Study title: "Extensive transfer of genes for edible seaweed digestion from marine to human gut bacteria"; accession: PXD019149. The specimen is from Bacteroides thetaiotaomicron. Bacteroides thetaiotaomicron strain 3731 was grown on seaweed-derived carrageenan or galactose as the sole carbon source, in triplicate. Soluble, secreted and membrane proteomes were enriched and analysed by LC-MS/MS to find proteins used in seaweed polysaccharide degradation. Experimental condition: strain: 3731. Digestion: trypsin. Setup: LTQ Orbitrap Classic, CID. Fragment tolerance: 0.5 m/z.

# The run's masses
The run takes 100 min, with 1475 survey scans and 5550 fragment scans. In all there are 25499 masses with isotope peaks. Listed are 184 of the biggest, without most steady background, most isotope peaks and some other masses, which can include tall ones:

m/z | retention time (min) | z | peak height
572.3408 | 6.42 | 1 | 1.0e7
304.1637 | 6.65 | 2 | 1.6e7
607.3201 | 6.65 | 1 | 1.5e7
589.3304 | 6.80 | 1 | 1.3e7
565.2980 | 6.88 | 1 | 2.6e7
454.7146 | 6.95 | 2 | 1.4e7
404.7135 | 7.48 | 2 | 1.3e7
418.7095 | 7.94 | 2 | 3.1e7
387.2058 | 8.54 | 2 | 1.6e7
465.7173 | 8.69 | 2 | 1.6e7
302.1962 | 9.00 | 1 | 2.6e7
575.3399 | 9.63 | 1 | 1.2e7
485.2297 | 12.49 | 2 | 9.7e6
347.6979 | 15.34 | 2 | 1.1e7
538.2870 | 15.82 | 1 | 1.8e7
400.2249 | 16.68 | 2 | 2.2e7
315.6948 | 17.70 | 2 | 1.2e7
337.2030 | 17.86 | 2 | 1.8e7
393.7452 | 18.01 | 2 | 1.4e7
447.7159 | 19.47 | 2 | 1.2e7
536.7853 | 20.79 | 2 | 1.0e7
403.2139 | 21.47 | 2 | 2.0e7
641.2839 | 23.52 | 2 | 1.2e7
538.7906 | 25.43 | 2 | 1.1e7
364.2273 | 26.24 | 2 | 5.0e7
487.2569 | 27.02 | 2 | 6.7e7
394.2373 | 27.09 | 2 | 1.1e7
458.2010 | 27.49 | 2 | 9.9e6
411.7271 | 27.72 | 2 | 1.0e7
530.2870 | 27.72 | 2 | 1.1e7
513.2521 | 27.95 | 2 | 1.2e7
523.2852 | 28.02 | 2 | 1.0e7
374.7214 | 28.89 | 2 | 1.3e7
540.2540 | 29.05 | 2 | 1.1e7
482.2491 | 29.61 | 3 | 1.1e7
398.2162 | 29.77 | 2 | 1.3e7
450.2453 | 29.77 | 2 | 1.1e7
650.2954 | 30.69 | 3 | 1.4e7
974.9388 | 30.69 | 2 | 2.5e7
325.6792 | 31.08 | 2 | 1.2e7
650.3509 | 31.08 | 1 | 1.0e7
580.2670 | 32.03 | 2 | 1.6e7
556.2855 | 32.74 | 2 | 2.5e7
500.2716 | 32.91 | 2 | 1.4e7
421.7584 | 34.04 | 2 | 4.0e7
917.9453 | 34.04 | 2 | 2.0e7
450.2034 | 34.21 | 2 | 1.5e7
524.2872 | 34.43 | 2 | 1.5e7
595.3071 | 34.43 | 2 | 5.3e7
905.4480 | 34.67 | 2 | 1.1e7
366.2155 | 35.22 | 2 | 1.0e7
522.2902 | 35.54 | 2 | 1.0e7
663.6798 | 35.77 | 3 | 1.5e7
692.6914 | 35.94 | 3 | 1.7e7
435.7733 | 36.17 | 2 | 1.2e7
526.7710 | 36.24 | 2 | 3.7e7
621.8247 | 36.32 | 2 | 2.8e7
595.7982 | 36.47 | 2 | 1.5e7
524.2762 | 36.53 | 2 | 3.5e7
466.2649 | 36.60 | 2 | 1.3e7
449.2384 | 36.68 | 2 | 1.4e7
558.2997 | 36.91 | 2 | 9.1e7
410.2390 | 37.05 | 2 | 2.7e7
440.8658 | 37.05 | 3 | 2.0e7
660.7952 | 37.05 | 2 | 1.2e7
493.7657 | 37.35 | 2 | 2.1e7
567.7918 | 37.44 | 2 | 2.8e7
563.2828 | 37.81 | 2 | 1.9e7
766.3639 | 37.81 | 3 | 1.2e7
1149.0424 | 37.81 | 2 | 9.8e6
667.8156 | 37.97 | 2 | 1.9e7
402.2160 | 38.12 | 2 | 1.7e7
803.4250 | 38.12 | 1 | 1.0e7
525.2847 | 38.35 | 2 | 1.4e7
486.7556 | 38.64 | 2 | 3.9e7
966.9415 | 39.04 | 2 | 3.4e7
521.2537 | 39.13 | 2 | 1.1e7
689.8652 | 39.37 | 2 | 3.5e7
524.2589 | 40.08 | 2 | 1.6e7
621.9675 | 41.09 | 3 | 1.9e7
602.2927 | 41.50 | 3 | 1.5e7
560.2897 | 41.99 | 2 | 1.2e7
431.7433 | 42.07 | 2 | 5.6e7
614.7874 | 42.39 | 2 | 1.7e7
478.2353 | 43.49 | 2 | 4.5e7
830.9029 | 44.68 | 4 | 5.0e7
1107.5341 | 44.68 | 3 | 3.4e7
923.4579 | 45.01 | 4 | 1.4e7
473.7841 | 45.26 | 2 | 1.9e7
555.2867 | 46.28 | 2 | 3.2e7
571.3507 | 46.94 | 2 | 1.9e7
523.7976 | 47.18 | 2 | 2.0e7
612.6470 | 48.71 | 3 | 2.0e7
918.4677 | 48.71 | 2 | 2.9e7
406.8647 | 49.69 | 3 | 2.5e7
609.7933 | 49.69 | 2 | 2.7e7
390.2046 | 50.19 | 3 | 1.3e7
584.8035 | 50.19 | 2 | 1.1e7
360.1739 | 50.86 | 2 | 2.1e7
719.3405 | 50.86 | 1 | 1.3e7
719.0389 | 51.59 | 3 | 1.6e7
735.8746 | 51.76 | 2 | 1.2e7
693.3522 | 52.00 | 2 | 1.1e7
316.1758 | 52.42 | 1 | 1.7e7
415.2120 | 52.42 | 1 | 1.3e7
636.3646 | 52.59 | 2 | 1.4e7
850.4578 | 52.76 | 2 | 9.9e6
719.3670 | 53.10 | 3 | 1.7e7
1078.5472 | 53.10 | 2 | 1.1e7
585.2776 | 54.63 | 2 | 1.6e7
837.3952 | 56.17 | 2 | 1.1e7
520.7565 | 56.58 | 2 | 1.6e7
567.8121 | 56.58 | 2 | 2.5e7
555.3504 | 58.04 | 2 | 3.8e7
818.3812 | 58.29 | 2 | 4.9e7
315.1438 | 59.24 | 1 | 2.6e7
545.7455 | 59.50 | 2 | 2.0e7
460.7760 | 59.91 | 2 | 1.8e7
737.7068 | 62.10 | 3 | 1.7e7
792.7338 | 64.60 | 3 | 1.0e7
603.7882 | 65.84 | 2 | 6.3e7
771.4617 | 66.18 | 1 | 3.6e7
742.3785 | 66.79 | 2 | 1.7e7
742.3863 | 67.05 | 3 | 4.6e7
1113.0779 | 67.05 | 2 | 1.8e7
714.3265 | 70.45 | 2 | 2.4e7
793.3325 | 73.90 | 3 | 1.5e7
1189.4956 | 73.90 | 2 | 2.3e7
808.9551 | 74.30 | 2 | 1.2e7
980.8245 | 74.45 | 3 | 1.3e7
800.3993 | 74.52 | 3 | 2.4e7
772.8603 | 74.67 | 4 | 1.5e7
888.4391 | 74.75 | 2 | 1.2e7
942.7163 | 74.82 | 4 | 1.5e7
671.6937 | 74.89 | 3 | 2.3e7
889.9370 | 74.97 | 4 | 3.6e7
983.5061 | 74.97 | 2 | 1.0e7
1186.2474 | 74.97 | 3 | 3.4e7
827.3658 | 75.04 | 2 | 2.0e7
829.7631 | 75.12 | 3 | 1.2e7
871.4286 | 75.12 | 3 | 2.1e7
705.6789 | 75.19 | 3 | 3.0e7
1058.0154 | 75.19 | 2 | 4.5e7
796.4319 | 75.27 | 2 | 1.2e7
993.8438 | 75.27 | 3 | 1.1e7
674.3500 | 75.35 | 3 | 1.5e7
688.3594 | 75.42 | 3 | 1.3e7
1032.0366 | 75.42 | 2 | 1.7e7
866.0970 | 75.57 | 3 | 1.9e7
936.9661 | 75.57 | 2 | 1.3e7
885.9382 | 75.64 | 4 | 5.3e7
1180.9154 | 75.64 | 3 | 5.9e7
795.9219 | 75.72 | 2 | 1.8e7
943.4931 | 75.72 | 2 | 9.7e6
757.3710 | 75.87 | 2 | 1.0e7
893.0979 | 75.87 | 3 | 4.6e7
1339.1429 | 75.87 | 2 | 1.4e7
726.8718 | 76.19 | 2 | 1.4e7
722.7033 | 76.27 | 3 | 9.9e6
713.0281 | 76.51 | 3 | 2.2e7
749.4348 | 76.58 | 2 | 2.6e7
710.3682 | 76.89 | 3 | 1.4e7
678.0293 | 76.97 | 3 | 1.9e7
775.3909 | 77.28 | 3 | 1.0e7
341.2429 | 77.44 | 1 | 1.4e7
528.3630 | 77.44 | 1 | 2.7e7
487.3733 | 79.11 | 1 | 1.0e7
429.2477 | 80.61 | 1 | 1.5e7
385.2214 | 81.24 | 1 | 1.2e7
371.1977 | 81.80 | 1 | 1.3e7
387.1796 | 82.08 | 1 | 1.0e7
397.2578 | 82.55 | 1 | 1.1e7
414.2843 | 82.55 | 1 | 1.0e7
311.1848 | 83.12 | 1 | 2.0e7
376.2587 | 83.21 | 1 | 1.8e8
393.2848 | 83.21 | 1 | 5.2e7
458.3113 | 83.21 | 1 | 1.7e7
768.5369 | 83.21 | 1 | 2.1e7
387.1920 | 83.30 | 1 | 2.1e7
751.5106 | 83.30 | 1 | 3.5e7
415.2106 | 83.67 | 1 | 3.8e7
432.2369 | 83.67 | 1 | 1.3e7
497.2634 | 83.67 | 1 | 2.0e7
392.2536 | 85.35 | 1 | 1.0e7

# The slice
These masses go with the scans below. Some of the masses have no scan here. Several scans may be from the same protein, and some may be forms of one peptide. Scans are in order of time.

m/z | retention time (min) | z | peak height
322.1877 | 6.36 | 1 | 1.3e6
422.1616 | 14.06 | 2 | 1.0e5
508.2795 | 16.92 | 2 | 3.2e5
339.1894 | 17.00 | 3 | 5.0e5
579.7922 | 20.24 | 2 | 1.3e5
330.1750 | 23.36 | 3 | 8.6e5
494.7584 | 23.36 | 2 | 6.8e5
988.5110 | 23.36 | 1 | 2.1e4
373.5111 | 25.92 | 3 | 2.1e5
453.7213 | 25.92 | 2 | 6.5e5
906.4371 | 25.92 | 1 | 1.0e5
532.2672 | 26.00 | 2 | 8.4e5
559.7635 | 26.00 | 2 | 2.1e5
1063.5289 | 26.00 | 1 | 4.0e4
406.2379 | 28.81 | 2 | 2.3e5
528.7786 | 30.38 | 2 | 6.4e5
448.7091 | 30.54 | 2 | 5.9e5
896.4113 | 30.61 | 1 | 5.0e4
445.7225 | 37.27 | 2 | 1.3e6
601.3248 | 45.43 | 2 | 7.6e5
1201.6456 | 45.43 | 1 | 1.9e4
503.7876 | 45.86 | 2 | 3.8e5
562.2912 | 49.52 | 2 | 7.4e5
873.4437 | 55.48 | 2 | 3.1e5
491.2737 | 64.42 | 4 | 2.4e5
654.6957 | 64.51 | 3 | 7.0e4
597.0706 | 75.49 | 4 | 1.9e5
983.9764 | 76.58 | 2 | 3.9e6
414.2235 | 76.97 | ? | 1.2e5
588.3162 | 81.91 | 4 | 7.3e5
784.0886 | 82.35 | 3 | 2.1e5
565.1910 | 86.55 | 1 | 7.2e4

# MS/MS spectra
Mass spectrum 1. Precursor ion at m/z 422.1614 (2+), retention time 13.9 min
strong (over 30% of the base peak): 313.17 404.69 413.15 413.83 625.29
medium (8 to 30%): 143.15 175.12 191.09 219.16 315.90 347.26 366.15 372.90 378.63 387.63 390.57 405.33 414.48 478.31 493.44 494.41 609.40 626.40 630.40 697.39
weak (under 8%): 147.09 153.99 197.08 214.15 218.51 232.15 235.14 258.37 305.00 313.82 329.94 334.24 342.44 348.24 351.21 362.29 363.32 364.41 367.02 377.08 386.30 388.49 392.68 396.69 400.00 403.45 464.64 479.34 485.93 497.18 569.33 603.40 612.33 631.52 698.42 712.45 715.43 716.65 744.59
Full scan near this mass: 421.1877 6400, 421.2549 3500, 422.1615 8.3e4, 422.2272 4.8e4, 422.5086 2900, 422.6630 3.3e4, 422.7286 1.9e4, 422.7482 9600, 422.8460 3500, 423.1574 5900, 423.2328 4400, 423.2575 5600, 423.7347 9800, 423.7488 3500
Potential peptides:
- SMM[Oxidation]MN[Deamidated]GR (confidence 0.95)
From: Riboflavin synthase (ribE, A0A0P0EZ39)
Peaks accounted for:
y1	175.12
y2	232.15
y3	347.26
y4	478.31
y5	625.29
y5^2+	313.17
y6^2+	378.63
b2	219.16
b3	366.15
b4	497.18
b5	612.33
y2-18	214.15
a2	191.09
p-18^2+	413.15
b3 13C	367.02
y5 13C	626.40

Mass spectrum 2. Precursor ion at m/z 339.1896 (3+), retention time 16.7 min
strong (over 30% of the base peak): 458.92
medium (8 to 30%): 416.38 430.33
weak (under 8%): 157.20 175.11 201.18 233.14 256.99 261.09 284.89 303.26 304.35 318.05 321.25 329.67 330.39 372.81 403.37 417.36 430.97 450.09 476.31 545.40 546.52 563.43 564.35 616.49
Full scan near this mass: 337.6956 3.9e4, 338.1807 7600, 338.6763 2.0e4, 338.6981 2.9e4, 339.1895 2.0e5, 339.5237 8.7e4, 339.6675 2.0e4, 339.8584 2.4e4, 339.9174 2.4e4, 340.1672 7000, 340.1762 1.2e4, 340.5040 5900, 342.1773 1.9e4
Potential peptides:
- VGDKVNVER (confidence 0.99)
From: Riboflavin synthase (ribE, A0A0P0EZ39)
Peaks accounted for:
y2	304.35
y7^2+	430.33
y8^2+	458.92

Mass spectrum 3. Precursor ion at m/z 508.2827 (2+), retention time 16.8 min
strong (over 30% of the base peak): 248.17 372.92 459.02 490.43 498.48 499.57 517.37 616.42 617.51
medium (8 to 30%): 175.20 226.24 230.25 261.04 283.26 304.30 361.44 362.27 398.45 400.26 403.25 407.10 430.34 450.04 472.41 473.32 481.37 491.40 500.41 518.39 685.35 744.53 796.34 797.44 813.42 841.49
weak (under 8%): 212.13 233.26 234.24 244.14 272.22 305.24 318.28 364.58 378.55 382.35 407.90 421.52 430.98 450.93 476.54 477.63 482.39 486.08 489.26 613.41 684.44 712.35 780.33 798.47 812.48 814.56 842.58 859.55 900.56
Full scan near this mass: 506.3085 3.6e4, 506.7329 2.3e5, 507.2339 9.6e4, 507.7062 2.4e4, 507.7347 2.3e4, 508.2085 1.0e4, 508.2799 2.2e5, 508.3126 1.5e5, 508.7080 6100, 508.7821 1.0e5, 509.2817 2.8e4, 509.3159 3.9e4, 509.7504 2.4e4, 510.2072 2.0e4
Same neutral mass as scan 2, at another charge and at about the same time. Recurring here: scan 2's y2, y7^2+ and y8^2+.
Potential peptides:
- VGDKVNVER (confidence 0.90)
From: Riboflavin synthase (ribE, A0A0P0EZ39)
Peaks accounted for:
y1	175.20
y2	304.30
y3	403.25
y4	517.37
y5	616.42
y6	744.53
y6^2+	372.92
y7	859.55
y7^2+	430.34
y8^2+	459.02
b3	272.22
b4	400.26
b6	613.41
b7	712.35
b8	841.49
b4-18	382.35
b5-18	481.37
a3	244.14
a7	684.44
p-18^2+	499.57
y4 13C	518.39
y5 13C	617.51

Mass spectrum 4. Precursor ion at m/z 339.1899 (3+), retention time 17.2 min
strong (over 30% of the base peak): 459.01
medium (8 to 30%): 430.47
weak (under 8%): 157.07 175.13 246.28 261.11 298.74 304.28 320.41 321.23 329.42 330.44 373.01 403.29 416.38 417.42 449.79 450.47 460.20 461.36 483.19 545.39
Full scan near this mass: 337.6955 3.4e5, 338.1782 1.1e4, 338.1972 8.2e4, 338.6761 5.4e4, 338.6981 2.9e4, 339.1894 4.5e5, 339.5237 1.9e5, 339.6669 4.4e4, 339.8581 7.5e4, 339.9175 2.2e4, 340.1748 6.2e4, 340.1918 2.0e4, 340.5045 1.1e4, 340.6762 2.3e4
Same precursor as scan 2. Recurring here: scan 2's y2, y7^2+ and y8^2+.
Potential peptides:
- VGDKVNVER (confidence 0.99)
From: Riboflavin synthase (ribE, A0A0P0EZ39)
Peaks accounted for:
y2	304.28
y7^2+	430.47
y8^2+	459.01

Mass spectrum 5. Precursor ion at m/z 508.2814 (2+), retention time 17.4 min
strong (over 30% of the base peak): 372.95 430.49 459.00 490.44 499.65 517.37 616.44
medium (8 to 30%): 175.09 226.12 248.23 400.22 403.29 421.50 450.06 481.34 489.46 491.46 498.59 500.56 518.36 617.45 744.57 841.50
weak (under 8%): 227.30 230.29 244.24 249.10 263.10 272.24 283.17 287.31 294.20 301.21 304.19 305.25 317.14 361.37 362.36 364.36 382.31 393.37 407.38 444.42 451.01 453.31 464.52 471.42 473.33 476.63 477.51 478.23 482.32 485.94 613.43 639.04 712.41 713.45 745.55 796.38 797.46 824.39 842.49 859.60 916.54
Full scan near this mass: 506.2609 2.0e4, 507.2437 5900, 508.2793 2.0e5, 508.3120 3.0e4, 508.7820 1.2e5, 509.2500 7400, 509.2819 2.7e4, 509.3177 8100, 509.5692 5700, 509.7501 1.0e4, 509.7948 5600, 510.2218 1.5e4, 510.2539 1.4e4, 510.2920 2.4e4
Same neutral mass as scan 4, in a different charge state and at about the same time. Shared peaks include scan 4's y2, y7^2+ and y8^2+.
Potential peptides:
- VGDKVNVER (confidence 0.99)
From: Riboflavin synthase (ribE, A0A0P0EZ39)
Peaks accounted for:
y1	175.09
y2	304.19
y3	403.29
y4	517.37
y5	616.44
y6	744.57
y6^2+	372.95
y7	859.60
y7^2+	430.49
y8	916.54
y8^2+	459.00
b3	272.24
b4	400.22
b6	613.43
b7	712.41
b8	841.50
b4-18	382.31
b5-18	481.34
b8-17	824.39
a3	244.24
b8^2+ or y7-18^2+	421.50
p-18^2+	499.65
y4 13C	518.36
y5 13C	617.45
y6 13C	745.55

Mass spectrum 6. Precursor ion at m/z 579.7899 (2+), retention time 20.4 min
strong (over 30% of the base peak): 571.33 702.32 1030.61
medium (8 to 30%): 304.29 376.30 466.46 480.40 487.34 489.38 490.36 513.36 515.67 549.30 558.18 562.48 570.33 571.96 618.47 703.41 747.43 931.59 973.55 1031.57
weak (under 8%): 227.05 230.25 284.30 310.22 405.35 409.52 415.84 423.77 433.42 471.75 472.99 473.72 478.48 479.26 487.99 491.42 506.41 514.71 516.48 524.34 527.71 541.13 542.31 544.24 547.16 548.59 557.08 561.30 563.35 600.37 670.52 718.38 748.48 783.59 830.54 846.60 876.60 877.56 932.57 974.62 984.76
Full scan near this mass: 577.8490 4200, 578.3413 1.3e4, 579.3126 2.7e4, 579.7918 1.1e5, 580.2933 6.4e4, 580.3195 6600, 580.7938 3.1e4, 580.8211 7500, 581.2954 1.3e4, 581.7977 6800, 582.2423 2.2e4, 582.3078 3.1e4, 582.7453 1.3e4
Potential peptides:
- KGPEEEISNR (confidence 0.99)
From: Cytochrome ubiquinol oxidase subunit I (GAN75_04565, A0A7J5K4N3)
Peaks accounted for:
y3	376.30
y4	489.38
y5	618.47
y6	747.43
y7	876.60
y8	973.55
y8^2+	487.34
y9	1030.61
b6	670.52
b7	783.59
y5-18	600.37
b5-17	524.34
a5	513.36
y6 13C	748.48
y7 13C	877.56
y8 13C	974.62
y9 13C	1031.57

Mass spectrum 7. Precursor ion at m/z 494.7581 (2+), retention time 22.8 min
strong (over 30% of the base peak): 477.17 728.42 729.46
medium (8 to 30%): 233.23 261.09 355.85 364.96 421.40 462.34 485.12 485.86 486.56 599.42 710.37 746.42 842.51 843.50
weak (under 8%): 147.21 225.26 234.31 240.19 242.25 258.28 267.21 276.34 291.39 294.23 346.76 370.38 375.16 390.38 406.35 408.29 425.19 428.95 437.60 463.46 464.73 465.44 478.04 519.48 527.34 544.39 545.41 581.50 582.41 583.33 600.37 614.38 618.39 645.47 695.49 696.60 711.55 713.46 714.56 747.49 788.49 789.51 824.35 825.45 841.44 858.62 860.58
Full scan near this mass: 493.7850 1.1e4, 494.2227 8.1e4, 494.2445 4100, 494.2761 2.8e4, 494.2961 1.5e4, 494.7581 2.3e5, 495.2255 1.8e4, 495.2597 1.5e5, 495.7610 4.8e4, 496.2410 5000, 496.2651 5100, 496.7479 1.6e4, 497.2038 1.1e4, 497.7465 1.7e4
Potential peptides:
- FIEHSVEK (confidence 0.99)
From: Ribulose-phosphate 3-epimerase (rpe, A0A139JTB4)
Peaks accounted for:
y1	147.21
y2	276.34
y4	462.34
y5	599.42
y6	728.42
y6^2+	364.96
y7	841.44
y7^2+	421.40
b2	261.09
b3	390.38
b4	527.34
b5	614.38
b6	713.46
b7	842.51
y2-18	258.28
y5-18	581.50
y5-17	582.41
y6-18	710.37
y6-18^2+	355.85
b6-18	695.49
a2	233.23
p-18^2+	485.86
y4 13C	463.46
y5 13C	600.37
b6-18 13C	696.60
y6-18 13C	711.55
y6 13C	729.46
b7 13C	843.50

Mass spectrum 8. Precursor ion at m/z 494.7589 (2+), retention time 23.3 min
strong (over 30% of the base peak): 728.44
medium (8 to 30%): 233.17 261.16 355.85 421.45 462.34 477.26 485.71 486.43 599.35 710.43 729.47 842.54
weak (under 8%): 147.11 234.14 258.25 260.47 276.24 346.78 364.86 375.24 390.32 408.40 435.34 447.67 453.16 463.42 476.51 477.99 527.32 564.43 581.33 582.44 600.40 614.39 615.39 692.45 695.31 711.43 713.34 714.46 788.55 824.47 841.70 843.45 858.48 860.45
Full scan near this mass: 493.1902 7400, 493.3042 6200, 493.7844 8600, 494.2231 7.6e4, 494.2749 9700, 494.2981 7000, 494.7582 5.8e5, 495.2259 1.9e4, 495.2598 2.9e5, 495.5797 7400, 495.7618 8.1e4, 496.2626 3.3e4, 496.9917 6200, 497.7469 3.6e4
The same precursor as scan 7. The peaks in common include that scan's b6, b7, y2, y4, y5, y6, y6^2+ and y7^2+.
Potential peptides:
- FIEHSVEK (confidence 0.99)
From: Ribulose-phosphate 3-epimerase (rpe, A0A139JTB4)
Peaks accounted for:
y2	276.24
y4	462.34
y5	599.35
y6	728.44
y6^2+	364.86
y7^2+	421.45
b2	261.16
b3	390.32
b4	527.32
b5	614.39
b6	713.34
b7	842.54
y2-18	258.25
y5-18	581.33
y5-17	582.44
y6-18	710.43
y6-18^2+	355.85
a2	233.17
p-18^2+	485.71
y4 13C	463.42
y5 13C	600.40
b6 13C	714.46
y6 13C	729.47
b7 13C	843.45

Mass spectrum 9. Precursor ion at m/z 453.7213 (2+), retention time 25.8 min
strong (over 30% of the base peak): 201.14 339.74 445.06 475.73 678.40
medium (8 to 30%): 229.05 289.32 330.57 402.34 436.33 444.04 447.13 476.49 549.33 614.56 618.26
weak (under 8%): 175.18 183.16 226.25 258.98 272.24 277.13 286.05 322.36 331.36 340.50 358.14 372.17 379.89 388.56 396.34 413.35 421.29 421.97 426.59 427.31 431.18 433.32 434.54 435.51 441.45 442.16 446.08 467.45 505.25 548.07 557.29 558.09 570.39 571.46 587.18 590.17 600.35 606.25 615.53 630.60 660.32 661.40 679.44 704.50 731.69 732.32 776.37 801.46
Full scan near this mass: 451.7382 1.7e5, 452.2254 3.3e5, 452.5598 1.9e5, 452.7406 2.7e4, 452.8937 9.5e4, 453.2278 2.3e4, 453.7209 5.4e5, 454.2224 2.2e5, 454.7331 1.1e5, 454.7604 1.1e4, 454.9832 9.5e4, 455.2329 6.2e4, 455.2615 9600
Potential peptides:
- DIEM[Oxidation]INR (confidence 0.99)
From: Ribulose-phosphate 3-epimerase (rpe, A0A139JTB4)
Peaks accounted for:
y1	175.18
y2	289.32
y3	402.34
y4	549.33
y5	678.40
y5^2+	339.74
y6^2+	396.34
b2	229.05
b3	358.14
b4	505.25
b5	618.26
b6	732.32
y2-17	272.24
y5-18	660.32
y5-17	661.40
a2	201.14
p-18^2+	445.06
y5 13C	679.44

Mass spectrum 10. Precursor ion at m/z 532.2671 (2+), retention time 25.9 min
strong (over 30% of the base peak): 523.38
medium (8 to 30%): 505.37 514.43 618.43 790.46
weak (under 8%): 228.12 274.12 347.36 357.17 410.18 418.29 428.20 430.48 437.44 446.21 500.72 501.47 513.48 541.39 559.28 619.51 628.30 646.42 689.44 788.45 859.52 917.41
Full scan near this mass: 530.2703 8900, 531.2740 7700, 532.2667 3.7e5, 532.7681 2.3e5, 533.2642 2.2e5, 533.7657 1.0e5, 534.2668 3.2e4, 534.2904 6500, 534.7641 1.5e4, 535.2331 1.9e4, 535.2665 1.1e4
Potential peptides:
- DGTTALSAAEK (confidence 0.99)
From: Cytochrome ubiquinol oxidase subunit I (GAN75_04565, A0A7J5K4N3)
Peaks accounted for:
y4	418.29
y5	505.37
y6	618.43
y8	790.46
b3	274.12
b5	446.21
b6	559.28
b7	646.42
b9	788.45
y9-18^2+	437.44
b4-18	357.17
b5-18	428.20
b6-18	541.39
b7-18	628.30
p-18^2+	523.38
y6 13C	619.51

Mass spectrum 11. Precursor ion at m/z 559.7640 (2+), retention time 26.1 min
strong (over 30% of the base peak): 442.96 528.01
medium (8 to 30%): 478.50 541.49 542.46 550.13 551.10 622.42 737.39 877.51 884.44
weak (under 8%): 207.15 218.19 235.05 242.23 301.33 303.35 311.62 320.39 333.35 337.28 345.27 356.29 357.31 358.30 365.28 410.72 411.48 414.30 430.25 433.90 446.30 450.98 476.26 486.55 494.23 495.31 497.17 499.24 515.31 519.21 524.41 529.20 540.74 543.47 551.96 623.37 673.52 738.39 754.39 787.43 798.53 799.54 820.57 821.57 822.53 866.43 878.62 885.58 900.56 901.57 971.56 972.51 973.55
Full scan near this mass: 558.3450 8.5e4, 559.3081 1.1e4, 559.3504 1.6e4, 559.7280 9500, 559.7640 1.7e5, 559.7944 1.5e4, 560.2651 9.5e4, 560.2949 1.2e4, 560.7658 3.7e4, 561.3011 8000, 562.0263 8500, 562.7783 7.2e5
Potential peptides:
- YAFDKEM[Oxidation]AK (confidence 0.99)
From: Riboflavin synthase (ribE, A0A0P0EZ39)
Peaks accounted for:
y3	365.28
y4	494.23
y5	622.42
y6	737.39
y7	884.44
y7^2+	442.96
y8^2+	478.50
b2	235.05
b4	497.17
b6	754.39
b7	901.57
b8	972.51
y7-18	866.43
a2	207.15
p-18^2+	551.10
y5 13C	623.37
y6 13C	738.39
y7 13C	885.58
b8 13C	973.55

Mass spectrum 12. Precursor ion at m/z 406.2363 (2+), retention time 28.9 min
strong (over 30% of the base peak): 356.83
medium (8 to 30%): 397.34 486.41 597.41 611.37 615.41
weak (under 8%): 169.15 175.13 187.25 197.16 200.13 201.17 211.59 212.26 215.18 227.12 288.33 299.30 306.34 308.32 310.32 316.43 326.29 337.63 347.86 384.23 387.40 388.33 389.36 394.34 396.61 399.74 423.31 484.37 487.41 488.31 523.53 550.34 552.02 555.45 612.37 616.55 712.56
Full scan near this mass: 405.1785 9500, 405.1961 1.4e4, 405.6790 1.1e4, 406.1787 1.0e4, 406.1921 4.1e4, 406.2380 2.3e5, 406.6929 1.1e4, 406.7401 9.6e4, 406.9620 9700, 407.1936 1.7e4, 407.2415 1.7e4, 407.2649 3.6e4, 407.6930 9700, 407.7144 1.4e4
Potential peptides:
- VPEPTLR (confidence 0.99)
From: Redox-sensing transcriptional repressor Rex (rex, Q8A0Y9)
Peaks accounted for:
y1	175.13
y3	389.36
y4	486.41
y5	615.41
y6	712.56
y6^2+	356.83
b2	197.16
b3	326.29
y5-18	597.41
a2	169.15
p-18^2+	397.34
y4 13C	487.41
y5 13C	616.55

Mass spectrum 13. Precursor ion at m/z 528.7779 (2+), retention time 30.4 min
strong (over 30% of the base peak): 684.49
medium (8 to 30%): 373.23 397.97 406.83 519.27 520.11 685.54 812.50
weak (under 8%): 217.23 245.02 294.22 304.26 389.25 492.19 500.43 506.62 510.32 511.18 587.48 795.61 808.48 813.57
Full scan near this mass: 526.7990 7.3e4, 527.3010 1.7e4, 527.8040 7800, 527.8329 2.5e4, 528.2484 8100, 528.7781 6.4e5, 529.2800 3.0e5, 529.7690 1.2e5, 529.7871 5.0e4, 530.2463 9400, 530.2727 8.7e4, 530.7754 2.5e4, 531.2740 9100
Potential peptides:
- MLQPSPVER (confidence 0.99)
From: Glutamate decarboxylase (gadB, A0A174WFK4)
Peaks accounted for:
y2	304.26
y4	500.43
y5	587.48
y6	684.49
y7	812.50
y7^2+	406.83
b2	245.02
b3	373.23
y7-18^2+	397.97
a2	217.23
p-18^2+	520.11
y6 13C	685.54
y7 13C	813.57

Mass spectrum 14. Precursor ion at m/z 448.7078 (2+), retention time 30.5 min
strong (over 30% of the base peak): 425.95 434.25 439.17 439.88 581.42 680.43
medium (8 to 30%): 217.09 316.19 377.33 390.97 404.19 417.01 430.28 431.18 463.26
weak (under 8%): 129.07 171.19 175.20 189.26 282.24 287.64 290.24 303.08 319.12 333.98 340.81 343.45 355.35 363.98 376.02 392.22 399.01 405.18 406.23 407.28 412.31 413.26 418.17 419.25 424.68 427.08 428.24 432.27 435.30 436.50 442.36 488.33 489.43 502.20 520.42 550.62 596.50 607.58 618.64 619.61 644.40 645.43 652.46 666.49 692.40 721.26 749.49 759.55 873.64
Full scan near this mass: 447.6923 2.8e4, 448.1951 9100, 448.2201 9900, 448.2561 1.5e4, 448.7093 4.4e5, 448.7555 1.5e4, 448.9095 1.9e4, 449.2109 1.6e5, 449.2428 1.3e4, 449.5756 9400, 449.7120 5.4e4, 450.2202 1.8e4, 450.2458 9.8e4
Potential peptides:
- TDVFGSDR (confidence 0.99)
From: Glutamate decarboxylase (gadB, A0A174WFK4)
Peaks accounted for:
y1	175.20
y2	290.24
y3	377.33
y4	434.25
y5	581.42
y6	680.43
y6^2+	340.81
b2	217.09
b3	316.19
b4	463.26
b5	520.42
b5-18	502.20
a2	189.26
p-18^2+	439.88

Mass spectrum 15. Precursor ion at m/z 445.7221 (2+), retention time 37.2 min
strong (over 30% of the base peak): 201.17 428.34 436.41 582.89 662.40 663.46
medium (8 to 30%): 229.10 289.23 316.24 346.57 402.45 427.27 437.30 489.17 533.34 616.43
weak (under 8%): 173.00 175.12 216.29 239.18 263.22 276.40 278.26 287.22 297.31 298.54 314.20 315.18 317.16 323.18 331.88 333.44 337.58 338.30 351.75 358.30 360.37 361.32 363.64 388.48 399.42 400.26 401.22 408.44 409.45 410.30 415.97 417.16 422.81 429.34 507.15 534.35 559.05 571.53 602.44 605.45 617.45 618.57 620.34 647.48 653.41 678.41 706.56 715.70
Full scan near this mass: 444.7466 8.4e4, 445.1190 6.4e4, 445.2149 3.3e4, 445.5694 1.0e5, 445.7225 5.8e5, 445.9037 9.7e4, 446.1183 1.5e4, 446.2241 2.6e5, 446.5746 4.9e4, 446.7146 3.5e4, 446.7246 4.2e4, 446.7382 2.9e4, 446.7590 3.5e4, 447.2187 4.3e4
Against scan 9, the neutral mass is about 16.00 Da lighter. Recurring here: that scan's b2, b3, y1, y2 and y3. Moved by the same mass: scan 9's b4 to 489.17, b5 to 602.44, y4 to 533.34, y5 to 662.40.
Potential peptides:
- DIEMINR (confidence 0.98)
From: Ribulose-phosphate 3-epimerase (rpe, A0A139JTB4)
Peaks accounted for:
y1	175.12
y2	289.23
y3	402.45
y4	533.34
y5	662.40
b2	229.10
b3	358.30
b4	489.17
b5	602.44
a2	201.17
p-18^2+	436.41
y4 13C	534.35
y5 13C	663.46

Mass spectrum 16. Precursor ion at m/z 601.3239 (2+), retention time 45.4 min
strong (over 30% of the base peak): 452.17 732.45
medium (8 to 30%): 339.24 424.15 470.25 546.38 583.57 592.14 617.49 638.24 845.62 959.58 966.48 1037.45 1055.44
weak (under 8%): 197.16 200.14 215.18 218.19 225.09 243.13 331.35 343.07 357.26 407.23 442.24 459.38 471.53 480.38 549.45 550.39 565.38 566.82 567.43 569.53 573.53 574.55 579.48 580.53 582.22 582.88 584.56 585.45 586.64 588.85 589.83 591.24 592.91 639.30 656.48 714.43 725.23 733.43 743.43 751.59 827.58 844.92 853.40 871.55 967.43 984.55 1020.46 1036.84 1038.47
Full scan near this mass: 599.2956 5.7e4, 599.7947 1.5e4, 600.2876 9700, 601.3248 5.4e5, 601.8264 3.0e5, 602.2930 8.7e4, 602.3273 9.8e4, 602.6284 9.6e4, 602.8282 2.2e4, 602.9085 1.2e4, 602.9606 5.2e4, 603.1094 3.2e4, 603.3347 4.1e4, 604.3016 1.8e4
Potential peptides:
- EINIDASQIAK (confidence 0.99)
From: Redox-sensing transcriptional repressor Rex (rex, Q8A0Y9)
Peaks accounted for:
y2	218.19
y3	331.35
y4	459.38
y5	546.38
y6	617.49
y7	732.45
y8	845.62
y9	959.58
y9^2+	480.38
b2	243.13
b3	357.26
b4	470.25
b6	656.48
b7	743.43
b9	984.55
y7-18	714.43
b2-18	225.09
b3-18	339.24
b4-18	452.17
b5-18	567.43
b6-18	638.24
b9-18	966.48
b10-18	1037.45
a2	215.18
p-18^2+	592.14
y7 13C	733.43
b9-18 13C	967.43

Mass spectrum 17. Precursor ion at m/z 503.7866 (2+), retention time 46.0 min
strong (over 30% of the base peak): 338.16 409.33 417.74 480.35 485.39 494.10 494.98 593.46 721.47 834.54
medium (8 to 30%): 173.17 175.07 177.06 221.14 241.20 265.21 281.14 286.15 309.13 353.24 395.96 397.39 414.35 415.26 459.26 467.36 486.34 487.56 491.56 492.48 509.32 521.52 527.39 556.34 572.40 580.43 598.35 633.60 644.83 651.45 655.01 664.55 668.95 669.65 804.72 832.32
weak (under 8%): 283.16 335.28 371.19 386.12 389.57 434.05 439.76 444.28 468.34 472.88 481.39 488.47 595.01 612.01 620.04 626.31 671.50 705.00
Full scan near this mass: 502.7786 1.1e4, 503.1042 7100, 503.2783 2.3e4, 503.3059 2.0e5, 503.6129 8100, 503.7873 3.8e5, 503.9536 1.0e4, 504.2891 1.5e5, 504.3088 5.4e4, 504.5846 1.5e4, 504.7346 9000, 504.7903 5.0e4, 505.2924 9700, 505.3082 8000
Potential peptides:
- TAIGALAAYR (confidence 0.99)
From: Cytochrome ubiquinol oxidase subunit I (GAN75_04565, A0A7J5K4N3)
Peaks accounted for:
y1	175.07
y2	338.16
y3	409.33
y4	480.35
y5	593.46
y6	664.55
y7	721.47
y8	834.54
y8^2+	417.74
b2	173.17
b3	286.15
b5	414.35
b6	527.39
b7	598.35
b8	669.65
b9	832.32
b6-18	509.32
b7-18	580.43
b8-18	651.45
p-18^2+	494.98
y4 13C	481.39

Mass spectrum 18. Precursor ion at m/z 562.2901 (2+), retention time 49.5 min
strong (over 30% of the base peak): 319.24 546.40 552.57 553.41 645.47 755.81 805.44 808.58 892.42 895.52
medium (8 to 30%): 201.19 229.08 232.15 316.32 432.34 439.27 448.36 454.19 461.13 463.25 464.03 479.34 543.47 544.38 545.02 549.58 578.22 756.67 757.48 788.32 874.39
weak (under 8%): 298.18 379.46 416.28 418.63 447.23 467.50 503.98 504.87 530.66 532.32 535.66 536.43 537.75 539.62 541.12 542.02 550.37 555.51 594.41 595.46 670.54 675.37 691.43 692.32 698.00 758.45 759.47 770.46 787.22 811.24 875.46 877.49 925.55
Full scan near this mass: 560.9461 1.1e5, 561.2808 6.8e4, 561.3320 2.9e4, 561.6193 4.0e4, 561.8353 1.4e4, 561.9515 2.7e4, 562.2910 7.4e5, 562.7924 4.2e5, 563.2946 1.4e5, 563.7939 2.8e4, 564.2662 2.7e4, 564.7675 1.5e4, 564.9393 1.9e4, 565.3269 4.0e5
Potential peptides:
- DLSYVNISGR (confidence 0.99)
From: Redox-sensing transcriptional repressor Rex (rex, Q8A0Y9)
Peaks accounted for:
y2	232.15
y3	319.24
y4	432.34
y5	546.40
y6	645.47
y7	808.58
y8	895.52
y8^2+	448.36
b2	229.08
b3	316.32
b4	479.34
b5	578.22
b6	692.32
b7	805.44
b8	892.42
y8-18	877.49
b3-18	298.18
b4-18	461.13
b6-17	675.37
b7-17	788.32
b8-18	874.39
a2	201.19
p-18^2+	553.41

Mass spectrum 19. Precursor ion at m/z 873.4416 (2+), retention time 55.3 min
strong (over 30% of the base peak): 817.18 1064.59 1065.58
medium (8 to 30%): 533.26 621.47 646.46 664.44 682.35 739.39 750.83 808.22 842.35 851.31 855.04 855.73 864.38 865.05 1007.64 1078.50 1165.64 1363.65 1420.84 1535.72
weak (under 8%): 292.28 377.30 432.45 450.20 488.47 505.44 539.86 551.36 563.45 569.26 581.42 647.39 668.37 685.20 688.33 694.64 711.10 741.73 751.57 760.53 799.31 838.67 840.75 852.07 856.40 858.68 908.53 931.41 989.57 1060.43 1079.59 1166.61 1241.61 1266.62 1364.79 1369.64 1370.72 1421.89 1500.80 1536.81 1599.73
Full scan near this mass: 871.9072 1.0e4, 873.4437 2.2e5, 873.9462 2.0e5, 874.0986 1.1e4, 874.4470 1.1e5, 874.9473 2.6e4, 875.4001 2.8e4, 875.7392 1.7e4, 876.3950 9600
Potential peptides:
- IPDGPTTPEVAYQMVK (confidence 0.99)
From: Glutamate decarboxylase (gadB, A0A174WFK4)
Peaks accounted for:
y3	377.30
y4	505.44
y5	668.37
y6	739.39
y9	1064.59
y9^2+	533.26
y10	1165.64
y11	1266.62
y12	1363.65
y13	1420.84
y13^2+	711.10
y14	1535.72
y15^2+	817.18
b6	581.42
b7	682.35
b9	908.53
b10	1007.64
b11	1078.50
b12	1241.61
b13	1369.64
b14	1500.80
b15	1599.73
b6-18	563.45
b7-18	664.44
b10-18	989.57
p-18^2+	864.38
y9 13C	1065.58
b11 13C	1079.59
y10 13C	1166.61
y12 13C	1364.79
b13 13C	1370.72
y13 13C	1421.89
y14 13C	1536.81

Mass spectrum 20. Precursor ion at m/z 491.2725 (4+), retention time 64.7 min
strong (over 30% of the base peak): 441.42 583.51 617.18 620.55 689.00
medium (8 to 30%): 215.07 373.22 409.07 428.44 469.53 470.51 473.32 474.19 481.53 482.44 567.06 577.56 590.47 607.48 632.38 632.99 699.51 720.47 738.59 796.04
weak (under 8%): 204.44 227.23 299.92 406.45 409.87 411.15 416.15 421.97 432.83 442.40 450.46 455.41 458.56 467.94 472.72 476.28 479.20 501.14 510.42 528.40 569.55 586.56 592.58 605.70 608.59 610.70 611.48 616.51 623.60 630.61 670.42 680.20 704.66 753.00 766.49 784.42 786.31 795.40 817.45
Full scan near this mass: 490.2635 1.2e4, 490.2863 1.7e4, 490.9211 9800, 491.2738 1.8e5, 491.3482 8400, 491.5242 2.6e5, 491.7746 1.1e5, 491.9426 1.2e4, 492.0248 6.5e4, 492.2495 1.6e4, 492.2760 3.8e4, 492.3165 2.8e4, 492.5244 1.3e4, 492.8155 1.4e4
Potential peptides:
- LTDKPLDVHLMIVNPEK (confidence 0.99)
From: Ribulose-phosphate 3-epimerase (rpe, A0A139JTB4)
Peaks accounted for:
y3	373.22
y6	699.51
y10^2+	590.47
y13^2+	753.00
y15^3+	583.51
y16^3+	617.18
b2	215.07
b9^2+	510.42
b10^2+	567.06
b11^2+	632.38
b12^2+	689.00
b13^2+	738.59
b8^2+ or b4-17	441.42

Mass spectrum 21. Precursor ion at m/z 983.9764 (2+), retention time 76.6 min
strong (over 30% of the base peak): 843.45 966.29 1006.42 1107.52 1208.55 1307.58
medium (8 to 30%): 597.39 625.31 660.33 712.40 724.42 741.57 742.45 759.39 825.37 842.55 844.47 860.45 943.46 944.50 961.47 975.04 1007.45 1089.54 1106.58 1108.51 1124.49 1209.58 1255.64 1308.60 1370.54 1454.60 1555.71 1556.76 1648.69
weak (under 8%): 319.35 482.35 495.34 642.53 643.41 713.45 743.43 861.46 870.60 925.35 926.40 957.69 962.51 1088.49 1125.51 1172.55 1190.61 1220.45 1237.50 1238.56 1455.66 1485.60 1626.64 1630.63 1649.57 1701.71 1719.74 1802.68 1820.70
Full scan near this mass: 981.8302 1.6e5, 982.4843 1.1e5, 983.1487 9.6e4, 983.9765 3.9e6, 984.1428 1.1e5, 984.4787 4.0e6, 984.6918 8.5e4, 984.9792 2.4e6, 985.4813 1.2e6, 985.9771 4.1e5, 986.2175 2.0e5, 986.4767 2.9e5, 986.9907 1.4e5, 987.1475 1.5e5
Potential peptides:
- LNLATFVTTYMDDYATK (confidence 0.99)
From: Glutamate decarboxylase (gadB, A0A174WFK4)
Peaks accounted for:
y3	319.35
y4	482.35
y5	597.39
y6	712.40
y7	843.45
y8	1006.42
y9	1107.52
y10	1208.55
y11	1307.58
y12	1454.60
y13	1555.71
y14	1626.64
y15^2+	870.60
b6	660.33
b7	759.39
b8	860.45
b9	961.47
b10	1124.49
b11	1255.64
b12	1370.54
b13	1485.60
b14	1648.69
b15	1719.74
b16	1820.70
y7-18	825.37
y9-18	1089.54
y10-18	1190.61
b5-18	495.34
b6-18	642.53
b7-18	741.57
b7-17	742.45
b8-18	842.55
b9-18	943.46
b10-18	1106.58
b11-18	1237.50
b14-18	1630.63
b15-18	1701.71
b16-18	1802.68
p-18^2+	975.04
y6 13C	713.45
b7-17 13C	743.43
y7 13C	844.47
b9 13C	962.51
y8 13C	1007.45
y9 13C	1108.51
b10 13C	1125.51
y10 13C	1209.58
y11 13C	1308.60
y12 13C	1455.66
y13 13C	1556.76
b14 13C	1649.57

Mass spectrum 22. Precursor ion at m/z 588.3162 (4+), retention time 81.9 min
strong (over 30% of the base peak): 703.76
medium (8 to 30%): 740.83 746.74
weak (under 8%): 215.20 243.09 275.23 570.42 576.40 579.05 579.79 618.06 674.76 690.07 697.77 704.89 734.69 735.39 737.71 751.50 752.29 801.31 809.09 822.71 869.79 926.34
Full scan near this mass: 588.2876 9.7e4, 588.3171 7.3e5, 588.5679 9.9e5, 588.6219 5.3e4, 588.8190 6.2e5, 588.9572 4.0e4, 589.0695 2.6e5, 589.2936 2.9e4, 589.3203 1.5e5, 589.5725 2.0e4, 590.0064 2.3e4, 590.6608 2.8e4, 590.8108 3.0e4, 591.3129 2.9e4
Potential peptides:
- IESGIIHVGDEVEILGLGEDKK (confidence 0.99)
From: Elongation factor Tu (tuf, Q8A463)
Peaks accounted for:
y14^2+	751.50
y15^2+	801.31
y16^2+	869.79
y17^3+	618.06
y19^3+	674.76
y20^3+	703.76
b2	243.09
a2	215.20
y21-18^3+ or y21-17^3+	740.83
b14^2+ or y21^3+	746.74

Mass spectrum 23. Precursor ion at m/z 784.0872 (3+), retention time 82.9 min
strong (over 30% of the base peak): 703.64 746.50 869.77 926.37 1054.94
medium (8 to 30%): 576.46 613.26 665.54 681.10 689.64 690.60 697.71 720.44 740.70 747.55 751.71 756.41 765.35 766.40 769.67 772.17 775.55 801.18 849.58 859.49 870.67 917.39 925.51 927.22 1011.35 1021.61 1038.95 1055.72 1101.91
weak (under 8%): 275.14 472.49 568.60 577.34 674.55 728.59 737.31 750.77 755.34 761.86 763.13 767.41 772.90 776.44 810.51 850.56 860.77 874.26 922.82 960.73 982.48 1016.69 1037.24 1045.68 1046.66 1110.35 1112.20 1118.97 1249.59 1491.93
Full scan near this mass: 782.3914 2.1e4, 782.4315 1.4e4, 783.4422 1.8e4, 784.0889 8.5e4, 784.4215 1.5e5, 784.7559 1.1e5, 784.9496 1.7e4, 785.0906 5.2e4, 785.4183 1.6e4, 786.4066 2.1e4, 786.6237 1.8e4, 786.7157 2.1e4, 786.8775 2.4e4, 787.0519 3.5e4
The same neutral mass as scan 22, at another charge. The peaks in common include that scan's y14^2+, y15^2+, y16^2+ and y20^3+.
Potential peptides:
- IESGIIHVGDEVEILGLGEDKK (confidence 0.99)
From: Elongation factor Tu (tuf, Q8A463)
Peaks accounted for:
y5	576.46
y6	689.64
y7	746.50
y8	859.49
y10	1101.91
y12^2+	665.54
y14^2+	751.71
y15^2+	801.18
y16^2+	869.77
y17^2+	926.37
y19^2+	1011.35
y20^2+	1054.94
y20^3+	703.64
b6	613.26
b8	849.58
b10	1021.61
b12	1249.59
b14	1491.93
b20^2+	1038.95
y7-18	728.59
y16-18^2+	860.77
y20-18^2+	1045.68
y21-18^2+	1110.35
b13-18^2+	681.10
a5	472.49
y5 13C	577.34
y7 13C	747.55
b8 13C	850.56

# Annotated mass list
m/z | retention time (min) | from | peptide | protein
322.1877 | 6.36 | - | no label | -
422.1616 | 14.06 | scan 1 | SMM[Oxidation]MN[Deamidated]GR | ribE
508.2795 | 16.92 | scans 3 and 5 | VGDKVNVER | ribE
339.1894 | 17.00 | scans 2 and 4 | VGDKVNVER | ribE
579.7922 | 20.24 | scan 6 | KGPEEEISNR | Cytochrome ubiquinol oxidase subunit I (A0A7J5K4N3)
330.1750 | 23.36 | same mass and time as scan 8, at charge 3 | FIEHSVEK | rpe
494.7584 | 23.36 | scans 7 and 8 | FIEHSVEK | rpe
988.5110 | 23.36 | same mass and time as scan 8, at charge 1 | FIEHSVEK | rpe
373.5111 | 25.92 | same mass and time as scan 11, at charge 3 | YAFDKEM[Oxidation]AK | ribE
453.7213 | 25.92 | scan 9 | DIEM[Oxidation]INR | rpe
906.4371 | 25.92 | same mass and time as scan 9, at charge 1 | DIEM[Oxidation]INR | rpe
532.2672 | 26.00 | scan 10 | DGTTALSAAEK | Cytochrome ubiquinol oxidase subunit I (A0A7J5K4N3)
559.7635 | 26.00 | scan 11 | YAFDKEM[Oxidation]AK | ribE
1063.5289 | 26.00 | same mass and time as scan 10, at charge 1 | DGTTALSAAEK | Cytochrome ubiquinol oxidase subunit I (A0A7J5K4N3)
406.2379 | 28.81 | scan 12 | VPEPTLR | rex
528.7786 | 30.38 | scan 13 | MLQPSPVER | gadB
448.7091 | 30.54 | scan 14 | TDVFGSDR | gadB
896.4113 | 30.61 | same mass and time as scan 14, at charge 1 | TDVFGSDR | gadB
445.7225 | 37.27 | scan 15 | DIEMINR | rpe
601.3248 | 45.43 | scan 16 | EINIDASQIAK | rex
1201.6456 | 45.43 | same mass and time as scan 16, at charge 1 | EINIDASQIAK | rex
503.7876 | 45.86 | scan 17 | TAIGALAAYR | Cytochrome ubiquinol oxidase subunit I (A0A7J5K4N3)
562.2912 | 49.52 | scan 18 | DLSYVNISGR | rex
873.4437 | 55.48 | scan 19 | IPDGPTTPEVAYQMVK | gadB
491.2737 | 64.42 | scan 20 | LTDKPLDVHLMIVNPEK | rpe
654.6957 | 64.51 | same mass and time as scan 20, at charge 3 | LTDKPLDVHLMIVNPEK | rpe
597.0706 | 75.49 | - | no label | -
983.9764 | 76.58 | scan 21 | LNLATFVTTYMDDYATK | gadB
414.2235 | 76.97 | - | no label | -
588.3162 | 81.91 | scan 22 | IESGIIHVGDEVEILGLGEDKK | tuf
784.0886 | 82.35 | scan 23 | IESGIIHVGDEVEILGLGEDKK | tuf
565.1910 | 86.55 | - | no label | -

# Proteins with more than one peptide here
- Scans 1, 2, 3, 4, 5 and 11: 3 peptides of Riboflavin synthase (ribE, A0A0P0EZ39). These scans cover residues 76-91 and 123-131 of its 200 residues.
- Scans 6, 10 and 17: 3 peptides of Cytochrome ubiquinol oxidase subunit I (GAN75_04565, A0A7J5K4N3). These scans cover residues 330-340, 346-355 and 511-520 of its 520 residues.
- Scans 7, 8, 9, 15 and 20: 3 peptides of Ribulose-phosphate 3-epimerase (rpe, A0A139JTB4). These scans cover residues 21-27, 59-75 and 149-156 of its 217 residues.
- Scans 12, 16 and 18: 3 peptides of Redox-sensing transcriptional repressor Rex (rex, Q8A0Y9). These scans cover residues 15-21 and 49-69 of its 220 residues.
- Scans 13, 14, 19 and 21: 4 peptides of Glutamate decarboxylase (gadB, A0A174WFK4). These scans cover residues 13-45 and 56-72 of its 481 residues.